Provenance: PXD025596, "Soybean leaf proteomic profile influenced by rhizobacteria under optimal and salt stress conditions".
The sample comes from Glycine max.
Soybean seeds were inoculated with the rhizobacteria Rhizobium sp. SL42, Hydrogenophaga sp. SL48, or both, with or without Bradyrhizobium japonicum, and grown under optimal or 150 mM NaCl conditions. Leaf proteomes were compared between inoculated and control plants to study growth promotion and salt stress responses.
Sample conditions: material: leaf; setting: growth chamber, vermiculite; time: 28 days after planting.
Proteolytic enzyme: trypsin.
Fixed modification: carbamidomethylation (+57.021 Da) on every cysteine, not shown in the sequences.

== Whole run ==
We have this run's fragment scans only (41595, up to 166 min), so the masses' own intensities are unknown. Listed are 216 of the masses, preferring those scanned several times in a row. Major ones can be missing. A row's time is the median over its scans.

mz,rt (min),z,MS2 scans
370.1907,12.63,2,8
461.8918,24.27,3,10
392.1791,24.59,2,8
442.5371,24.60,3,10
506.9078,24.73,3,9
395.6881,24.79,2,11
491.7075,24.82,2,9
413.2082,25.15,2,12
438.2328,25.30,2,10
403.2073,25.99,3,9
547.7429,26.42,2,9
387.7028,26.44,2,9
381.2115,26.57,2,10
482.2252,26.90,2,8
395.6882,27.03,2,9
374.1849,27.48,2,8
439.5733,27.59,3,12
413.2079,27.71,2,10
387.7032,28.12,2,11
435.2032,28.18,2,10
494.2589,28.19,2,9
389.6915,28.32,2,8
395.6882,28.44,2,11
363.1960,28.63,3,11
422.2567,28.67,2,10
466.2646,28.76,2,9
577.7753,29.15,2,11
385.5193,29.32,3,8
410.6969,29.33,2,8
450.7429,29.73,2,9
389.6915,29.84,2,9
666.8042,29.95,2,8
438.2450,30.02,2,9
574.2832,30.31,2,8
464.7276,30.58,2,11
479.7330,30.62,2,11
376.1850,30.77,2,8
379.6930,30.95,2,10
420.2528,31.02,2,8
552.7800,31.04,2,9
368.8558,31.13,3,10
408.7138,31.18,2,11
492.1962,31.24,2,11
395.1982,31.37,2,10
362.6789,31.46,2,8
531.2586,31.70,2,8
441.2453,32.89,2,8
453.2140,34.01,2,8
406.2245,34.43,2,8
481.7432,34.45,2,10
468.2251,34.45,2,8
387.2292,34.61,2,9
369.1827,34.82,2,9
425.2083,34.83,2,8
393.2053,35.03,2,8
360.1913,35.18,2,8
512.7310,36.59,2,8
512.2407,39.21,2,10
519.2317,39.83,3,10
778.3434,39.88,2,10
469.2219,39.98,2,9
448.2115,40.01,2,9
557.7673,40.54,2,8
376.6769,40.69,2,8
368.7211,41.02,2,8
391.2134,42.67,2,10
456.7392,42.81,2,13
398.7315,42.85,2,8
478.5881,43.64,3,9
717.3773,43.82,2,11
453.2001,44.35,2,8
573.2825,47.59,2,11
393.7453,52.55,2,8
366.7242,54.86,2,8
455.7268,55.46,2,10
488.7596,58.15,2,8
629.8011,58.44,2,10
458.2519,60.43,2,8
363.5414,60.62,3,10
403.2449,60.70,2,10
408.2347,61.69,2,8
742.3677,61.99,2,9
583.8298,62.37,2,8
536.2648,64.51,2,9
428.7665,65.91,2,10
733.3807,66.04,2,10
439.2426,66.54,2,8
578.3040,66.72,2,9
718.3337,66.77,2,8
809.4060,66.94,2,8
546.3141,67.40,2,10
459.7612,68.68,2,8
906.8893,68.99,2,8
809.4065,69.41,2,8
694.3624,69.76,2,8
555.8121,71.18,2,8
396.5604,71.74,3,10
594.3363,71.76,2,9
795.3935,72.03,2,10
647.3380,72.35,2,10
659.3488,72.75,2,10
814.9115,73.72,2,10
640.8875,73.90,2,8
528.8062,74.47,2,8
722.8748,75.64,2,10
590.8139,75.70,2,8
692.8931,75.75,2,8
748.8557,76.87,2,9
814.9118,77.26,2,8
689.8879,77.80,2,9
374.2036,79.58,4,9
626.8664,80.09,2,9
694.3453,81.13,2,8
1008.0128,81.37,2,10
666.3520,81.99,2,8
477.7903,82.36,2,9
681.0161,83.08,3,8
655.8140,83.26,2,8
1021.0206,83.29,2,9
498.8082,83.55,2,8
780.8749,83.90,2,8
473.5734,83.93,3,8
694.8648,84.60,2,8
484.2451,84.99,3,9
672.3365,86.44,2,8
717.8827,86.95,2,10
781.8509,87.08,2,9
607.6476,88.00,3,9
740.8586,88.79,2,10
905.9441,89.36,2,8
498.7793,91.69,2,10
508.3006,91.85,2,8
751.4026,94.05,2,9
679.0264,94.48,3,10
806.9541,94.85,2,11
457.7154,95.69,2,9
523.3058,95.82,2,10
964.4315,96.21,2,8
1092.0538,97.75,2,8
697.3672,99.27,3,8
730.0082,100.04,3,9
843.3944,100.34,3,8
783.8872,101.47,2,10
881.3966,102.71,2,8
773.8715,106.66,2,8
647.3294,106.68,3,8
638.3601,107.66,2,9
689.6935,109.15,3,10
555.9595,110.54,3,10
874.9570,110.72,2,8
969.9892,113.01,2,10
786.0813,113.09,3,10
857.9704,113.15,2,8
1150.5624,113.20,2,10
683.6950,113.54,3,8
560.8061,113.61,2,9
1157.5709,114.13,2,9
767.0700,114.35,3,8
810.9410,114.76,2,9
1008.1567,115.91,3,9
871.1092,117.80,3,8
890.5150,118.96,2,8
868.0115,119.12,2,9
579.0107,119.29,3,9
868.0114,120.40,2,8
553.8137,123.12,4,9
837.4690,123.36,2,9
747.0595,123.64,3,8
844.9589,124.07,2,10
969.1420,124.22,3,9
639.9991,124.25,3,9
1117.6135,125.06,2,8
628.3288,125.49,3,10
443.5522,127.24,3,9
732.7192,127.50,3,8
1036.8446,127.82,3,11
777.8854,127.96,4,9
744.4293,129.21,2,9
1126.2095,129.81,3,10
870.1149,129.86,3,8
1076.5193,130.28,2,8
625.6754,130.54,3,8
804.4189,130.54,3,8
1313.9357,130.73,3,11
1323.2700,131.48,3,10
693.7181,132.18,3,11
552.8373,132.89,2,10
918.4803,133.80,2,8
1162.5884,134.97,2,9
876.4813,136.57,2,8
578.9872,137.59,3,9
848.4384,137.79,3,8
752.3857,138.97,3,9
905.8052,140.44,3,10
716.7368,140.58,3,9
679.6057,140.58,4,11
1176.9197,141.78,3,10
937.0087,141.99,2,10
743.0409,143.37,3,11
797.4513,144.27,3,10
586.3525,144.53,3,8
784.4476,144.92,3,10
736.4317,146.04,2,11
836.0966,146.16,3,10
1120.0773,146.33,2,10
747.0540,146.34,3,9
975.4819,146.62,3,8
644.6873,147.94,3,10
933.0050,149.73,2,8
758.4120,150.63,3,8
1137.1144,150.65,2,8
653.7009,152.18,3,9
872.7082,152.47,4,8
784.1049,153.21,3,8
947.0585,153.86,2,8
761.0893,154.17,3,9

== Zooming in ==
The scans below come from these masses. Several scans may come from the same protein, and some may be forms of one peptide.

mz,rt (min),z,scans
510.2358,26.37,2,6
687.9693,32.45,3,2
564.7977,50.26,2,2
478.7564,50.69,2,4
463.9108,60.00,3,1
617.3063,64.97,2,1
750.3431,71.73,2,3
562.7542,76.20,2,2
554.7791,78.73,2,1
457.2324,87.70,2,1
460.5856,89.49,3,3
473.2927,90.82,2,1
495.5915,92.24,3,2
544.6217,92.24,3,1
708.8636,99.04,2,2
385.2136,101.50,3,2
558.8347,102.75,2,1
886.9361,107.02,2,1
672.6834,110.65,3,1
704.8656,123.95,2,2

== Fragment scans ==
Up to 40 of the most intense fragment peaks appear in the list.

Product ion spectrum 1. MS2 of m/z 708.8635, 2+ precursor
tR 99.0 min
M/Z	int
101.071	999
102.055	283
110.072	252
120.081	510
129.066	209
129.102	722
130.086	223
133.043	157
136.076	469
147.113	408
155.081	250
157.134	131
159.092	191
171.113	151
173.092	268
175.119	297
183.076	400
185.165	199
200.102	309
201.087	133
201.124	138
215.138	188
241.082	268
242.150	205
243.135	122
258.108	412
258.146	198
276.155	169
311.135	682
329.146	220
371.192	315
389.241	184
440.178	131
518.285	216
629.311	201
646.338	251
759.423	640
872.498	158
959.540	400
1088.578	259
Identified fragments: 101.071 is Q immonium; 102.055 is a1; 129.102 is y1-H2O; 130.086 is y1-NH3; 147.113 is y1; 173.092 is a2; 183.076 is b2-H2O; 200.102 is int AQ; 201.087 is b2; 201.124 is int SI; 215.138 is int EI-CO; 242.150 is int LQ; 243.135 is int EI; 258.108 is int QE; 258.146 is y2-H2O; 276.155 is y2; 311.135 is b3-H2O; 329.146 is b3; 371.192 is int LQE; 389.241 is y3; 440.178 is b4-H2O; 518.285 is y4; 629.311 is y5-NH3; 646.338 is y5; 759.423 is y6; 959.540 is y8; 1088.578 is y9
Top candidate: EAQESILQEIEK [0.99]
Source protein: alpha-amylase (LOC100788193, A0A0R0IUQ7)

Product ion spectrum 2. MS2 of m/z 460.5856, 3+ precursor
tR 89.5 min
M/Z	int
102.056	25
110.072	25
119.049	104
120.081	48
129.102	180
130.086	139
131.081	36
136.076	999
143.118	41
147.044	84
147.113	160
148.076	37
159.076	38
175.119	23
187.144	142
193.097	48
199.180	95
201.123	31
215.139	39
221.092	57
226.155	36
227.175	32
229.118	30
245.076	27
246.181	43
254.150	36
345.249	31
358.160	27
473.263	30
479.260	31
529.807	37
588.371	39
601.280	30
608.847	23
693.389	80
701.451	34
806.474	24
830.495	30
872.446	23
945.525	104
Identified fragments: 102.056 is E immonium; 129.102 is y1-H2O; 130.086 is y1-NH3; 131.081 is int GT-CO; 136.076 is Y immonium; 147.113 is y1; 159.076 is int GT; 187.144 is int TI-CO; 193.097 is a2; 201.123 is int ID-CO; 215.139 is int TI; 221.092 is b2; 229.118 is int ID; 245.076 is int DE; 246.181 is y2; 345.249 is y3; 358.160 is int IDE; 473.263 is y8^2+; 529.807 is y9^2+; 588.371 is y5; 608.847 is y11^2+; 701.451 is y6; 830.495 is y7; 945.525 is y8
Top candidate: YGTIDELKDVVK [0.99]
Source protein: alpha-amylase (LOC100788193, A0A0R0IUQ7)

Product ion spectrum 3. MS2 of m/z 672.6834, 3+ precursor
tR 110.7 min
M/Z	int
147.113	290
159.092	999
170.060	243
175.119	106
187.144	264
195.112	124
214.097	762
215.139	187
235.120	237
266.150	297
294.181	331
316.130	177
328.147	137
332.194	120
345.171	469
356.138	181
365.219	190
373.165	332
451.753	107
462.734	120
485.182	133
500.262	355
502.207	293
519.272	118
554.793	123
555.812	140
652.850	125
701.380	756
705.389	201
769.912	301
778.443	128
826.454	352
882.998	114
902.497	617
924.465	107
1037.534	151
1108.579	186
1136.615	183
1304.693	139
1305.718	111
Identified fragments: 147.113 is y1; 159.092 is W immonium; 187.144 is int TI-CO; 195.112 is int PP; 215.139 is int TI; 235.120 is int PH; 266.150 is int PPA; 294.181 is y2; 316.130 is int WE; 332.194 is int IAF; 345.171 is a2; 365.219 is y3; 373.165 is b2; 451.753 is y8^2+; 500.262 is int PPAPH; 502.207 is b3; 652.850 is y12^2+; 701.380 is y13^2+; 902.497 is y8; 1136.615 is y10; 1304.693 is y12
Top candidate: WWEIPPAPHPPETIAFK [0.99]
Source protein: alpha-amylase (LOC100788193, A0A0R0IUQ7)

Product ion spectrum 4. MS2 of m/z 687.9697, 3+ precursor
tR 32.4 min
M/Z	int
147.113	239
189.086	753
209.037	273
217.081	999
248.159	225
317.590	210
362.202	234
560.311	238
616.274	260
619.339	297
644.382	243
Identified fragments: 147.113 is y1; 189.086 is a2; 217.081 is b2; 248.159 is y2; 362.202 is y3; 619.339 is y6
Top candidate: SEATHDKDQDDNSGSINTK [0.90]
Source protein: alpha-amylase (LOC100788193, A0A0R0IUQ7)

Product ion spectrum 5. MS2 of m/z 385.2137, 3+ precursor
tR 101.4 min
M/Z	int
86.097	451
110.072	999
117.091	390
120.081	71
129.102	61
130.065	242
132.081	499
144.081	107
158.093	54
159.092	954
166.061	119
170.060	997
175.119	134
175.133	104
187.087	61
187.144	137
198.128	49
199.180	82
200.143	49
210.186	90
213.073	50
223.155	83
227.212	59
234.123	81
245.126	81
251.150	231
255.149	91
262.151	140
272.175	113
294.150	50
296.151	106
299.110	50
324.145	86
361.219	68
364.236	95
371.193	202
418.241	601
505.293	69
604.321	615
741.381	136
Identified fragments: 86.097 is L/I immonium; 110.072 is H immonium; 158.093 is y1-NH3; 159.092 is W immonium; 175.119 is y1; 223.155 is int LH-CO; 245.126 is y2-NH3; 251.150 is int LH; 262.151 is y2; 272.175 is a2; 294.150 is y5-NH3^2+; 296.151 is int HW-CO; 324.145 is int HW; 361.219 is y3; 364.236 is int ILH; 371.193 is y6^2+; 418.241 is y4; 604.321 is y5; 741.381 is y6
Top candidate: WILHWGVSR [0.99]
Source protein: alpha-amylase (LOC100788193, A0A0R0IUQ7)

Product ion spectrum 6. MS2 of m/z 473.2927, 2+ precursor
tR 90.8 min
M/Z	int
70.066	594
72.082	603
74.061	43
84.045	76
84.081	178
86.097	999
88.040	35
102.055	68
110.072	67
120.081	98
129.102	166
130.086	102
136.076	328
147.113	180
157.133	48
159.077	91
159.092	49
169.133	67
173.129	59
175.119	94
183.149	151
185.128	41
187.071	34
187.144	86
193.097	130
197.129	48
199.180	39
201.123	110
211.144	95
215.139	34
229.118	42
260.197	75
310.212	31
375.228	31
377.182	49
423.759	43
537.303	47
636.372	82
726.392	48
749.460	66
Identified fragments: 70.066 is P immonium; 72.082 is V immonium; 84.081 is K-NH3 immonium; 86.097 is L/I immonium; 129.102 is y1-H2O; 130.086 is y1-NH3; 136.076 is Y immonium; 147.113 is y1; 169.133 is a2; 183.149 is int PL-CO; 197.129 is b2; 211.144 is int PL; 260.197 is y2; 310.212 is b3; 375.228 is y6^2+; 377.182 is int VNY; 423.759 is y7^2+; 537.303 is y4; 636.372 is y5; 749.460 is y6
Top candidate: VPLVNYLK [0.99]
Source protein: alpha-amylase (LOC100788193, A0A0R0IUQ7)

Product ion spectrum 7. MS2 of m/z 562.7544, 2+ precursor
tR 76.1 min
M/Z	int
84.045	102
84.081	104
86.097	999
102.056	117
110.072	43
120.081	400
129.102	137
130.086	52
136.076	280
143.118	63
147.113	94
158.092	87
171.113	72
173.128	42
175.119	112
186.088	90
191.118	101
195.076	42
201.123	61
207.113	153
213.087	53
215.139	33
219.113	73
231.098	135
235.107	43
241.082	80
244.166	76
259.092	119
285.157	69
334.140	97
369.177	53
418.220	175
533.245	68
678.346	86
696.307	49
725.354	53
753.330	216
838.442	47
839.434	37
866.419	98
Identified fragments: 84.045 is E-H2O immonium; 86.097 is L/I immonium; 102.056 is a1; 136.076 is Y immonium; 143.118 is int IG-CO; 158.092 is y1-NH3; 171.113 is int IG; 175.119 is y1; 231.098 is a2; 241.082 is b2-H2O; 259.092 is b2; 418.220 is y3; 533.245 is y4; 696.307 is y5; 753.330 is y6; 866.419 is y7
Top candidate: EEIGYDGWR [0.99]
Source protein: alpha-amylase (LOC100788193, A0A0R0IUQ7)

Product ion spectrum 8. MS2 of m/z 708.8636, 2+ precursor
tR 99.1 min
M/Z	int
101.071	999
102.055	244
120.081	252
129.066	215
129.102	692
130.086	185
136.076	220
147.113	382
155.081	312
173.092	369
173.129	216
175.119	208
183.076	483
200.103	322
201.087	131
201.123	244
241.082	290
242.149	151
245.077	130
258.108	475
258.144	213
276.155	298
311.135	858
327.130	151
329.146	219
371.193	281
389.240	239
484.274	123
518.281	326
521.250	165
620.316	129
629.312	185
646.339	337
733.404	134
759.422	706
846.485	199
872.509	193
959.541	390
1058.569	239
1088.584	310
Same precursor as scan 1 and at about the same time. Shared peaks include that scan's y1, y2, y3, y4, y5, y6, y8 and y9.
Identified fragments: 101.071 is Q immonium; 102.055 is a1; 129.102 is y1-H2O; 130.086 is y1-NH3; 147.113 is y1; 173.092 is a2; 173.129 is int SI-CO; 183.076 is b2-H2O; 200.103 is int AQ; 201.087 is b2; 201.123 is int SI; 242.149 is int LQ; 258.108 is int QE; 258.144 is y2-H2O; 276.155 is y2; 311.135 is b3-H2O; 329.146 is b3; 371.193 is int LQE; 389.240 is y3; 484.274 is int ILQE; 518.281 is y4; 629.312 is y5-NH3; 646.339 is y5; 759.422 is y6; 872.509 is y7; 959.541 is y8; 1088.584 is y9
Top candidate: EAQESILQEIEK [0.99]
Source protein: alpha-amylase (LOC100788193, A0A0R0IUQ7)

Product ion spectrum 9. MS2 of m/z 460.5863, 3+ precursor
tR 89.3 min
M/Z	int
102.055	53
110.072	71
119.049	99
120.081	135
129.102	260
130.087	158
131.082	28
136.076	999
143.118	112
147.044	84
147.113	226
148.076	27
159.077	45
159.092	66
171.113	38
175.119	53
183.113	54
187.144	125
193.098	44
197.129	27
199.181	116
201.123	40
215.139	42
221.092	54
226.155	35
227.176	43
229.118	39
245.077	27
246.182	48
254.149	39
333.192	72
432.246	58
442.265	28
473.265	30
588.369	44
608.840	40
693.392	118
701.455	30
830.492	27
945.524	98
The same precursor as scan 2 and at about the same time. Recurring here: that scan's y1, y2, y5, y6, y7, y8, y8^2+ and y11^2+.
Identified fragments: 102.055 is E immonium; 129.102 is y1-H2O; 130.087 is y1-NH3; 131.082 is int GT-CO; 136.076 is Y immonium; 147.113 is y1; 159.077 is int GT; 187.144 is int TI-CO; 193.098 is a2; 197.129 is int TI-H2O; 201.123 is int ID-CO; 215.139 is int TI; 221.092 is b2; 229.118 is int ID; 245.077 is int DE; 246.182 is y2; 442.265 is y4-H2O; 473.265 is y8^2+; 588.369 is y5; 608.840 is y11^2+; 701.455 is y6; 830.492 is y7; 945.524 is y8
Top candidate: YGTIDELKDVVK [0.99]
Source protein: alpha-amylase (LOC100788193, A0A0R0IUQ7)

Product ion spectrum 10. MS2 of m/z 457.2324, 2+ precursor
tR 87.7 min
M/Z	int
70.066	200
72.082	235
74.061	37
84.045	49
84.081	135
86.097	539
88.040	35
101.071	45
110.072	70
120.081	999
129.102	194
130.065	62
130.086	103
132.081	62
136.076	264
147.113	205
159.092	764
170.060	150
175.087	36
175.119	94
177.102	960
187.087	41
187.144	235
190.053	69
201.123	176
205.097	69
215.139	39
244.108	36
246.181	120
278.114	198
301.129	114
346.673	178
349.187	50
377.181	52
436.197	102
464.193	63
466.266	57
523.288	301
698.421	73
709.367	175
Identified fragments: 72.082 is V immonium; 84.081 is K-NH3 immonium; 120.081 is F immonium; 129.102 is y1-H2O; 130.086 is y1-NH3; 136.076 is Y immonium; 147.113 is y1; 159.092 is W immonium; 177.102 is a2; 187.087 is b2-H2O; 205.097 is b2; 244.108 is int WG; 246.181 is y2; 278.114 is int GGY; 301.129 is int WGG; 346.673 is y6-NH3^2+; 377.181 is int GGYV; 464.193 is int WGGY; 466.266 is y4; 523.288 is y5; 709.367 is y6
Top candidate: GFWGGYVK [0.99]
Source protein: alpha-amylase (LOC100788193, A0A0R0IUQ7)

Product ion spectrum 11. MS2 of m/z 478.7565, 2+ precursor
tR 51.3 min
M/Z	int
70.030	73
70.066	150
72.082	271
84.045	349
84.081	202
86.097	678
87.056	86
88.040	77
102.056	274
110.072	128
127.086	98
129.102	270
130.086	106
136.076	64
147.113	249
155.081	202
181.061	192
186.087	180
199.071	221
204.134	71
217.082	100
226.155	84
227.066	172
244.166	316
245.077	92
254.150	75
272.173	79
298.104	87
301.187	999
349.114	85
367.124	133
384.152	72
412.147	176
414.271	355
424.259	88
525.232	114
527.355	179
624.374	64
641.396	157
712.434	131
Identified fragments: 70.066 is P immonium; 84.045 is E-H2O immonium; 84.081 is K-NH3 immonium; 86.097 is L/I immonium; 87.056 is N immonium; 88.040 is D immonium; 102.056 is a1; 127.086 is int GP-CO; 129.102 is y1-H2O; 130.086 is y1-NH3; 147.113 is y1; 155.081 is int GP; 186.087 is int AN; 217.082 is a2; 226.155 is y2-H2O; 227.066 is b2-H2O; 244.166 is y2; 245.077 is b2; 298.104 is b3-H2O; 301.187 is y3; 412.147 is b4-H2O; 414.271 is y4; 525.232 is b5-H2O; 527.355 is y5; 624.374 is y6-NH3; 641.396 is y6; 712.434 is y7
Top candidate: EDANIIGPK [0.99]
Source protein: alpha-amylase (LOC100788193, A0A0R0IUQ7)

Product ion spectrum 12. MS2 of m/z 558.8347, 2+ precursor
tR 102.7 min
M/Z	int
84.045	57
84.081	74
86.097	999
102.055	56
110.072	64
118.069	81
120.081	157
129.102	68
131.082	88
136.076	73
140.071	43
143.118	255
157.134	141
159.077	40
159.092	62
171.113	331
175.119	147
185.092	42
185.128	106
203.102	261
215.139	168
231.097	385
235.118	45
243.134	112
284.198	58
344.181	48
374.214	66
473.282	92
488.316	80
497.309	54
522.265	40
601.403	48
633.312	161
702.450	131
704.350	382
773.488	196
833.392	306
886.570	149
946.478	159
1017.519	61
Identified fragments: 84.045 is E-H2O immonium; 86.097 is L/I immonium; 102.055 is E immonium; 157.134 is int IA-CO; 175.119 is y1; 185.128 is int IA; 203.102 is a2; 215.139 is int TL; 231.097 is b2; 243.134 is int EI; 344.181 is b3; 488.316 is y4; 601.403 is y5; 702.450 is y6; 773.488 is y7; 886.570 is y8
Top candidate: TEIATLISIR [0.99]
Source protein: alpha-amylase (LOC100788193, A0A0R0IUQ7)
Probable co-eluting peptide: VALEACVQAR (2+, m/z 558.79): 171.113 is b2; 284.198 is b3; 374.214 is y3; 473.282 is y4; 633.312 is y5; 704.350 is y6; 833.392 is y7; 946.478 is y8; 1017.519 is y9

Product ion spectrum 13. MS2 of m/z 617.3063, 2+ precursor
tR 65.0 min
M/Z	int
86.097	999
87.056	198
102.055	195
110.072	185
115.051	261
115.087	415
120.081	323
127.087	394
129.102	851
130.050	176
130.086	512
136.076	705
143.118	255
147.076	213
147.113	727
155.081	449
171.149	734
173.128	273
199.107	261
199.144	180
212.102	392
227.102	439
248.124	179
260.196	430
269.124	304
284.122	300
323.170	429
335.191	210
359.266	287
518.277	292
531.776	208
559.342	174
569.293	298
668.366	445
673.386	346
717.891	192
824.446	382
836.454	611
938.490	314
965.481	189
Identified fragments: 86.097 is L/I immonium; 87.056 is a2; 102.055 is E immonium; 115.051 is b2; 127.087 is int GP-CO; 129.102 is y1-H2O; 130.086 is y1-NH3; 136.076 is Y immonium; 147.113 is y1; 155.081 is int GP; 199.107 is int PE-CO; 212.102 is int GGP; 227.102 is int PE; 260.196 is y2; 269.124 is b4; 284.122 is int GPE; 359.266 is y3; 531.776 is y9^2+; 559.342 is y5; 673.386 is y6; 836.454 is y7; 965.481 is y8
Top candidate: GGGPEYNAEVLK [0.99]
Source protein: anthranilate phosphoribosyltransferase (LOC100794615, I1JX86)

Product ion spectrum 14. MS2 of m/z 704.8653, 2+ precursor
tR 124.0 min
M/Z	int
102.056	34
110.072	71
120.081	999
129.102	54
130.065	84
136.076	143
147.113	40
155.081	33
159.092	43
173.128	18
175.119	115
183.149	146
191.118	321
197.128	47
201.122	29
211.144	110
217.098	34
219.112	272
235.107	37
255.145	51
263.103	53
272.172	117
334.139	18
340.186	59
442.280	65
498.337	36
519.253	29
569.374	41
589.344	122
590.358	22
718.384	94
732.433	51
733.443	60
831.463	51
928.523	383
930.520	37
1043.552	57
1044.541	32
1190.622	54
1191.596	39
Identified fragments: 102.056 is E immonium; 120.081 is F immonium; 175.119 is y1; 183.149 is int PL-CO; 191.118 is a2; 211.144 is int PL; 219.112 is b2; 235.107 is int FD-CO; 255.145 is y2-NH3; 263.103 is int FD; 272.172 is y2; 334.139 is int AFD; 340.186 is int PLE; 442.280 is y4; 589.344 is y5; 718.384 is y6; 831.463 is y7; 928.523 is y8; 1043.552 is y9; 1190.622 is y10
Top candidate: FAFDPLEFGIPR [0.99]
Source protein: anthranilate phosphoribosyltransferase (LOC100794615, I1JX86)

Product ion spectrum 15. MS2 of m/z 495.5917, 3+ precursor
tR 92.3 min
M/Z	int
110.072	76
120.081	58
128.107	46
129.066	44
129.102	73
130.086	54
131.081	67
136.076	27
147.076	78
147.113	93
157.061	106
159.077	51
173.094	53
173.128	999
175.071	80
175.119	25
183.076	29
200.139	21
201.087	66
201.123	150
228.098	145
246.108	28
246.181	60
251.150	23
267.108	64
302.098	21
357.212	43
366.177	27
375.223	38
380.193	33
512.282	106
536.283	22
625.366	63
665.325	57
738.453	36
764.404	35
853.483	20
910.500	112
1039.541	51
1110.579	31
Identified fragments: 110.072 is H immonium; 129.102 is y1-H2O; 130.086 is y1-NH3; 131.081 is int SA-CO; 147.076 is int SS-CO; 147.113 is y1; 157.061 is int SS-H2O; 159.077 is int SA; 173.094 is int AE-CO; 173.128 is a2; 175.071 is int SS; 183.076 is int AE-H2O; 201.087 is int AE; 201.123 is b2; 228.098 is int SSA-H2O; 246.108 is int SSA; 246.181 is y2; 251.150 is int LH; 267.108 is int HE; 302.098 is int EGD; 357.212 is y3-H2O; 366.177 is int HEV; 375.223 is y3; 380.193 is int LHE; 512.282 is y4; 625.366 is y5; 738.453 is y6; 853.483 is y7; 910.500 is y8; 1039.541 is y9; 1110.579 is y10
Top candidate: SLSSAEGDILHEVK [0.99]
Source protein: alpha-amylase (LOC100788193, A0A0R0IUQ7)

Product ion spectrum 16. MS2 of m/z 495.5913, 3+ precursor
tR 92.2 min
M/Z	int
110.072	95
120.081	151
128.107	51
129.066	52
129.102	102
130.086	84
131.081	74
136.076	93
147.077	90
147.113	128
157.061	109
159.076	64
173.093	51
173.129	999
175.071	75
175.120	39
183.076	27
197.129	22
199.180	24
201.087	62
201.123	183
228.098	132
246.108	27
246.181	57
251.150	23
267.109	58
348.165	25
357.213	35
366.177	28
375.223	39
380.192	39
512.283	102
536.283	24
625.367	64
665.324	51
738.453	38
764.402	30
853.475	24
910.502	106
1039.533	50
Same precursor as scan 15 and at about the same time. The peaks in common include scan 15's y2, y3, y4, y5, y6, y7, y8 and y9.
Identified fragments: 110.072 is H immonium; 129.102 is y1-H2O; 130.086 is y1-NH3; 131.081 is int SA-CO; 147.077 is int SS-CO; 147.113 is y1; 157.061 is int SS-H2O; 159.076 is int SA; 173.093 is int AE-CO; 173.129 is a2; 175.071 is int SS; 183.076 is int AE-H2O; 201.087 is int AE; 201.123 is b2; 228.098 is int SSA-H2O; 246.108 is int SSA; 246.181 is y2; 251.150 is int LH; 267.109 is int HE; 348.165 is int HEV-H2O; 357.213 is y3-H2O; 366.177 is int HEV; 375.223 is y3; 380.192 is int LHE; 512.283 is y4; 625.367 is y5; 738.453 is y6; 853.475 is y7; 910.502 is y8; 1039.533 is y9
Top candidate: SLSSAEGDILHEVK [0.99]
Source protein: alpha-amylase (LOC100788193, A0A0R0IUQ7)

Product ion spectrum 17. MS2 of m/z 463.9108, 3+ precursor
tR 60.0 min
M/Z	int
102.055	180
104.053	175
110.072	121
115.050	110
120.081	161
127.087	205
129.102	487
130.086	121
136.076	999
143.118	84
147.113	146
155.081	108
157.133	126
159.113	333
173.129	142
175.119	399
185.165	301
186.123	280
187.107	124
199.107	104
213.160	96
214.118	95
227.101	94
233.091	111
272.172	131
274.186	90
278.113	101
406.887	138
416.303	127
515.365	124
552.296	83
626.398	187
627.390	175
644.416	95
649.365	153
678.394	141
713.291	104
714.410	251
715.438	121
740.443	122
Compared with scan 13, this peptide measures about 156.11 Da heavier. The peaks in common include scan 13's b2. Moved by the same mass: that scan's y2 to 416.303 (y3 here), y5 to 715.438 (y6 here).
Identified fragments: 102.055 is E immonium; 115.050 is b2; 136.076 is Y immonium; 175.119 is y1; 406.887 is y10^3+; 416.303 is y3; 515.365 is y4; 552.296 is y9-H2O^2+; 626.398 is y5-H2O; 627.390 is y5-NH3; 644.416 is y5; 715.438 is y6
Top candidate: GGGPEYNAEVLKR [0.99]
Source protein: anthranilate phosphoribosyltransferase (LOC100794615, I1JX86)

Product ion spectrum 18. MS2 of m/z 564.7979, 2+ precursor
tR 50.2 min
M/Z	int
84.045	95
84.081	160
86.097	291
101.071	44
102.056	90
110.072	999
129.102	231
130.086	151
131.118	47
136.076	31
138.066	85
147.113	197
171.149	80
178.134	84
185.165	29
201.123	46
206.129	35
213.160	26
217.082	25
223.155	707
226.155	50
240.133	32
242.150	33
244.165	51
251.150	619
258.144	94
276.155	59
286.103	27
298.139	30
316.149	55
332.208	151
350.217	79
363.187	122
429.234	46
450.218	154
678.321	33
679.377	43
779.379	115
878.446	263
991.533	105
Identified fragments: 84.045 is E-H2O immonium; 84.081 is K-NH3 immonium; 86.097 is L/I immonium; 102.056 is E immonium; 110.072 is H immonium; 129.102 is y1-H2O; 130.086 is y1-NH3; 147.113 is y1; 185.165 is int LV-CO; 201.123 is int VT; 213.160 is int LV; 217.082 is int TD; 223.155 is a2; 251.150 is b2; 258.144 is y2-H2O; 276.155 is y2; 298.139 is int VTD-H2O; 316.149 is int VTD; 332.208 is b3-H2O; 350.217 is b3; 363.187 is y3; 429.234 is int LVTD; 450.218 is y4; 679.377 is b6; 779.379 is y7; 878.446 is y8; 991.533 is y9
Top candidate: HLVTDISSEK [0.99]
Source protein: alpha-amylase (LOC100788193, A0A0R0IUQ7)

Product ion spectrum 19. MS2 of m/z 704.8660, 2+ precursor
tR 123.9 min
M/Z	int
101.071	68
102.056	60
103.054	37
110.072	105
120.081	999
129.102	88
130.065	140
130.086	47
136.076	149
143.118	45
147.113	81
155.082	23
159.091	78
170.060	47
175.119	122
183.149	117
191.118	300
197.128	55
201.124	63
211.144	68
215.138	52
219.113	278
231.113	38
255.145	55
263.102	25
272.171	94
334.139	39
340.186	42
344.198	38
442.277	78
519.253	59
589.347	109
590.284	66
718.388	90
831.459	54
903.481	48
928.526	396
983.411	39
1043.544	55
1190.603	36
The same precursor as scan 14 and at about the same time. The peaks in common include that scan's b2, y1, y2, y4, y5, y6, y8 and y9.
Identified fragments: 102.056 is E immonium; 120.081 is F immonium; 175.119 is y1; 183.149 is int PL-CO; 191.118 is a2; 211.144 is int PL; 219.113 is b2; 255.145 is y2-NH3; 263.102 is int FD; 272.171 is y2; 334.139 is int AFD; 340.186 is int PLE; 442.277 is y4; 589.347 is y5; 718.388 is y6; 928.526 is y8; 1043.544 is y9
Top candidate: FAFDPLEFGIPR [0.99]
Source protein: anthranilate phosphoribosyltransferase (LOC100794615, I1JX86)

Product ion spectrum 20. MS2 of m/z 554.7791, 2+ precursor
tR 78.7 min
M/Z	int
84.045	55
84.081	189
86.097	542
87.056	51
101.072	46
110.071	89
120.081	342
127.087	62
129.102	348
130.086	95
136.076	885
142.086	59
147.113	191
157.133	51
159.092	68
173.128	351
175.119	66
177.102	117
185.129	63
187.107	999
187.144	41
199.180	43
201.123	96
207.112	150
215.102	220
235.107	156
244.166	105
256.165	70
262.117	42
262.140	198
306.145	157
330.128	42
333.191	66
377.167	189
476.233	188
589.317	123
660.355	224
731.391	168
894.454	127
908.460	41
Identified fragments: 84.081 is K-NH3 immonium; 86.097 is L/I immonium; 129.102 is y1-H2O; 130.086 is y1-NH3; 136.076 is Y immonium; 147.113 is y1; 157.133 is int AI-CO; 185.129 is int AI; 187.107 is a2; 207.112 is int YA-CO; 215.102 is b2; 235.107 is int YA; 256.165 is int AAI; 262.140 is y2; 306.145 is int YAA; 330.128 is int VDD; 377.167 is y3; 476.233 is y4; 589.317 is y5; 660.355 is y6; 731.391 is y7; 894.454 is y8
Top candidate: DVYAAIVDDK [0.99]
Source protein: alpha-amylase (LOC100788193, A0A0R0IUQ7)

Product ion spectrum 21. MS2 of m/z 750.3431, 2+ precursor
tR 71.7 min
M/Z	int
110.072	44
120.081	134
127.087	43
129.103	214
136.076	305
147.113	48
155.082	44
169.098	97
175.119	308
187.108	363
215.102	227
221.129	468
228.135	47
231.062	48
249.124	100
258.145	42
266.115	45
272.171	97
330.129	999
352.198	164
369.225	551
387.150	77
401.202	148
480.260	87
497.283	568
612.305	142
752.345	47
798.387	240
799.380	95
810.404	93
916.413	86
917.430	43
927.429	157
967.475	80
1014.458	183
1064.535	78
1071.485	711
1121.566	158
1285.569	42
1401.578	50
Identified fragments: 175.119 is y1; 187.108 is a2; 215.102 is b2; 231.062 is int DD; 272.171 is y2; 330.129 is b3; 352.198 is y3-NH3; 369.225 is y3; 387.150 is int DDVG; 480.260 is y4-NH3; 497.283 is y4; 612.305 is y5; 798.387 is y6; 927.429 is y7; 1014.458 is y8; 1071.485 is y9; 1285.569 is y11
Top candidate: VDDVGSEWDQPPR [0.99]
Source protein: alpha-amylase (LOC100788193, A0A0R0IUQ7)

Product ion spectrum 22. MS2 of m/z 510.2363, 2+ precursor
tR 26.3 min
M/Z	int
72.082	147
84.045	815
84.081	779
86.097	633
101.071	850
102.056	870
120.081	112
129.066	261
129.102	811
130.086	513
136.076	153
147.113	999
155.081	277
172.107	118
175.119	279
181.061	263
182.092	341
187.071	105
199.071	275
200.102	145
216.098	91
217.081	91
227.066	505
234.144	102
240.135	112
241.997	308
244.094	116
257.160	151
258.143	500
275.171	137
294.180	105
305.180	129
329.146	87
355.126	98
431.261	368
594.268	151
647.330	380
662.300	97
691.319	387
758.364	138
Identified fragments: 72.082 is V immonium; 84.045 is E-H2O immonium; 84.081 is K-NH3 immonium; 101.071 is Q immonium; 102.056 is a1; 129.102 is y1-H2O; 130.086 is y1-NH3; 147.113 is y1; 217.081 is a2; 227.066 is b2-H2O; 257.160 is y2-H2O; 258.143 is y2-NH3; 275.171 is y2; 355.126 is b3-H2O; 431.261 is y4; 647.330 is y6; 758.364 is y7-NH3
Top candidate: EDQSEGVQK [0.90]
Source protein: alpha-amylase (LOC100788193, A0A0R0IUQ7)

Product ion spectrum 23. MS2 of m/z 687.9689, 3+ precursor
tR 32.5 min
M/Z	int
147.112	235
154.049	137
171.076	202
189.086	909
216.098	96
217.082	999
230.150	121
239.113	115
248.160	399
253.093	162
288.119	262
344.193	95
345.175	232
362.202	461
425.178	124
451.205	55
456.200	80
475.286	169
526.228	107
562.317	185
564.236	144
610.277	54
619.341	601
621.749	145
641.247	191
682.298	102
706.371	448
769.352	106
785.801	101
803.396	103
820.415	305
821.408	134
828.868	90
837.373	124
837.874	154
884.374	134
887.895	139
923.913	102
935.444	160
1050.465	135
Same precursor as scan 4 and at about the same time. The peaks in common include scan 4's b2, y1, y2, y3 and y6.
Identified fragments: 147.112 is y1; 189.086 is a2; 216.098 is int NT; 217.082 is b2; 230.150 is y2-H2O; 239.113 is int TH; 248.160 is y2; 253.093 is int HD; 288.119 is b3; 344.193 is y3-H2O; 345.175 is y3-NH3; 362.202 is y3; 425.178 is int ATHD; 475.286 is y4; 526.228 is b5; 562.317 is y5; 564.236 is b10^2+; 619.341 is y6; 621.749 is b11^2+; 641.247 is b6; 682.298 is prec-NH3^3+; 706.371 is y7; 769.352 is b7; 785.801 is b15-NH3^2+; 803.396 is y8-NH3; 820.415 is y8; 837.373 is y15^2+; 837.874 is y15^2+ 13C; 884.374 is b8; 887.895 is y16^2+; 935.444 is y9; 1050.465 is y10
Top candidate: SEATHDKDQDDNSGSINTK [0.99]
Source protein: alpha-amylase (LOC100788193, A0A0R0IUQ7)

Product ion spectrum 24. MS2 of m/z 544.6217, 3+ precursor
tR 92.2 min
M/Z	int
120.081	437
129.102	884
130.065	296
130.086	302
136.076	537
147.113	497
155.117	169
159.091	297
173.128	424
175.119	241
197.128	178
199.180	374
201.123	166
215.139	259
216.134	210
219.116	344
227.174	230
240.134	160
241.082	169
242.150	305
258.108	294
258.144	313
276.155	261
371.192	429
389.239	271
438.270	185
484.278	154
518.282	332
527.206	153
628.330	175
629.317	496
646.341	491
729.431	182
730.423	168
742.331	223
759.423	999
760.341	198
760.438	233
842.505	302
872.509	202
Compared with scan 8, the neutral mass is about 215.13 Da heavier. The peaks in common include scan 8's y1, y2, y3, y4, y5, y6 and y7.
Identified fragments: 129.102 is y1-H2O; 130.086 is y1-NH3; 147.113 is y1; 216.134 is b2; 258.144 is y2-H2O; 276.155 is y2; 371.192 is int LQE; 389.239 is y3; 484.278 is int ILQE; 518.282 is y4; 628.330 is y5-H2O; 629.317 is y5-NH3; 646.341 is y5; 742.331 is b7-H2O; 759.423 is y6; 760.341 is b7; 872.509 is y7
Top candidate: SKEAQESILQEIEK [0.99]
Source protein: alpha-amylase (LOC100788193, A0A0R0IUQ7)

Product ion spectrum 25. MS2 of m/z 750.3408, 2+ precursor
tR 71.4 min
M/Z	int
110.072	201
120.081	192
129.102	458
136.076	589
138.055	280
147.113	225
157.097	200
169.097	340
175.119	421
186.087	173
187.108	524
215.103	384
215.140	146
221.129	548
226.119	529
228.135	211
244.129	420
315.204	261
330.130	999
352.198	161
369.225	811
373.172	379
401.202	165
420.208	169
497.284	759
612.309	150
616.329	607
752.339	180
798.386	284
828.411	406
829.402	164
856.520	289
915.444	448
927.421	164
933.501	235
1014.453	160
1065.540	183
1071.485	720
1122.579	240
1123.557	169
Same precursor as scan 21 and at about the same time. Recurring here: that scan's b2, b3, y1, y3, y4, y5, y6 and y9.
Identified fragments: 175.119 is y1; 187.108 is a2; 215.103 is b2; 226.119 is int VGS-H2O; 244.129 is int VGS; 330.130 is b3; 352.198 is y3-NH3; 369.225 is y3; 373.172 is int VGSE; 497.284 is y4; 612.309 is y5; 798.386 is y6; 1071.485 is y9
Top candidate: VDDVGSEWDQPPR [0.99]
Source protein: alpha-amylase (LOC100788193, A0A0R0IUQ7)

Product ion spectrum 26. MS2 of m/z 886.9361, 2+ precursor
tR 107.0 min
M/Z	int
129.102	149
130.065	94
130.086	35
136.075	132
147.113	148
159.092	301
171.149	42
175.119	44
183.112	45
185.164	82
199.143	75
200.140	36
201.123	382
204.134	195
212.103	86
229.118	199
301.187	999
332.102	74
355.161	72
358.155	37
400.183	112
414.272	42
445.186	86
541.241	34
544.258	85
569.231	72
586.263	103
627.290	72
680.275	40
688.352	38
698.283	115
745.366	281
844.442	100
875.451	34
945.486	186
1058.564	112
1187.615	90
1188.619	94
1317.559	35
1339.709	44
Identified fragments: 129.102 is y1-H2O; 130.086 is y1-NH3; 147.113 is y1; 159.092 is W immonium; 201.123 is a2; 204.134 is y2; 229.118 is b2; 301.187 is y3; 332.102 is int GCN; 400.183 is b4; 414.272 is y4; 445.186 is int GCNL; 569.231 is b5-NH3; 586.263 is b5; 688.352 is y6; 698.283 is b6-NH3; 745.366 is y7; 844.442 is y8; 945.486 is y9; 1058.564 is y10; 1187.615 is y11; 1188.619 is y11 13C
Top candidate: DLGNWELTVGCNLPGK [0.99]
Source protein: alpha-amylase (LOC100788193, A0A0R0IUQ7)

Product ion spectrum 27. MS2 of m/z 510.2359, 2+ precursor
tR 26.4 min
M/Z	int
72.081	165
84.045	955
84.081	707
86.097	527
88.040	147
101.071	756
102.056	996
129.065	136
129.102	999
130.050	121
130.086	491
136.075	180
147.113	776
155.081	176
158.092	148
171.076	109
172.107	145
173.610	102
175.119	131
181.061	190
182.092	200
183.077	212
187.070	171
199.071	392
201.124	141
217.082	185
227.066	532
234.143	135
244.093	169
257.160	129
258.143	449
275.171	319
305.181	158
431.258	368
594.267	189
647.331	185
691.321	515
The same precursor as scan 22 and at about the same time. Recurring here: scan 22's y1, y2, y4 and y6.
Identified fragments: 72.081 is V immonium; 84.045 is E-H2O immonium; 84.081 is K-NH3 immonium; 88.040 is D immonium; 101.071 is Q immonium; 102.056 is a1; 129.102 is y1-H2O; 130.086 is y1-NH3; 147.113 is y1; 217.082 is a2; 227.066 is b2-H2O; 257.160 is y2-H2O; 258.143 is y2-NH3; 275.171 is y2; 431.258 is y4; 647.331 is y6
Top candidate: EDQSEGVQK [0.90]
Source protein: alpha-amylase (LOC100788193, A0A0R0IUQ7)

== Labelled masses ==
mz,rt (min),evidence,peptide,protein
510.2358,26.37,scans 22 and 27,EDQSEGVQK,alpha-amylase (A0A0R0IUQ7)
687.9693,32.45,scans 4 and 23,SEATHDKDQDDNSGSINTK,alpha-amylase (A0A0R0IUQ7)
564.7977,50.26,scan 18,HLVTDISSEK,alpha-amylase (A0A0R0IUQ7)
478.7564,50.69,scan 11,EDANIIGPK,alpha-amylase (A0A0R0IUQ7)
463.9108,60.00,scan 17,GGGPEYNAEVLKR,anthranilate phosphoribosyltransferase (I1JX86)
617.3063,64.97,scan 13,GGGPEYNAEVLK,anthranilate phosphoribosyltransferase (I1JX86)
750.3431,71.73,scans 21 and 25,VDDVGSEWDQPPR,alpha-amylase (A0A0R0IUQ7)
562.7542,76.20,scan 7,EEIGYDGWR,alpha-amylase (A0A0R0IUQ7)
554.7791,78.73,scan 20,DVYAAIVDDK,alpha-amylase (A0A0R0IUQ7)
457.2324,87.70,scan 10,GFWGGYVK,alpha-amylase (A0A0R0IUQ7)
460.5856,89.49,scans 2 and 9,YGTIDELKDVVK,alpha-amylase (A0A0R0IUQ7)
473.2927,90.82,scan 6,VPLVNYLK,alpha-amylase (A0A0R0IUQ7)
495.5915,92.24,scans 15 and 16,SLSSAEGDILHEVK,alpha-amylase (A0A0R0IUQ7)
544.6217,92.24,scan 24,SKEAQESILQEIEK,alpha-amylase (A0A0R0IUQ7)
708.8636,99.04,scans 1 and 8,EAQESILQEIEK,alpha-amylase (A0A0R0IUQ7)
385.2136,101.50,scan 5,WILHWGVSR,alpha-amylase (A0A0R0IUQ7)
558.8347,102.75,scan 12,TEIATLISIR,alpha-amylase (A0A0R0IUQ7)
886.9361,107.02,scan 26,DLGNWELTVGCNLPGK,alpha-amylase (A0A0R0IUQ7)
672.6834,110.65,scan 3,WWEIPPAPHPPETIAFK,alpha-amylase (A0A0R0IUQ7)
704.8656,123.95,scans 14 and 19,FAFDPLEFGIPR,anthranilate phosphoribosyltransferase (I1JX86)

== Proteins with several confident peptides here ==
- Scans 1, 2, 3, 4, 5, 6, 7, 8, 9, 10, 11, 12, 15, 16, 18, 20, 21, 22, 23, 24, 25, 26 and 27: 17 peptides of alpha-amylase (LOC100788193, A0A0R0IUQ7). These scans cover residues 115-152, 174-187, 221-237, 257-275, 338-354, 419-427, 452-461, 467-480, 592-603, 691-699, 705-712, 851-860 and 879-888 of its 922 residues.
- Scans 13, 14, 17 and 19: 3 peptides of anthranilate phosphoribosyltransferase (LOC100794615, I1JX86). These scans cover residues 301-312 and 320-332 of its 400 residues.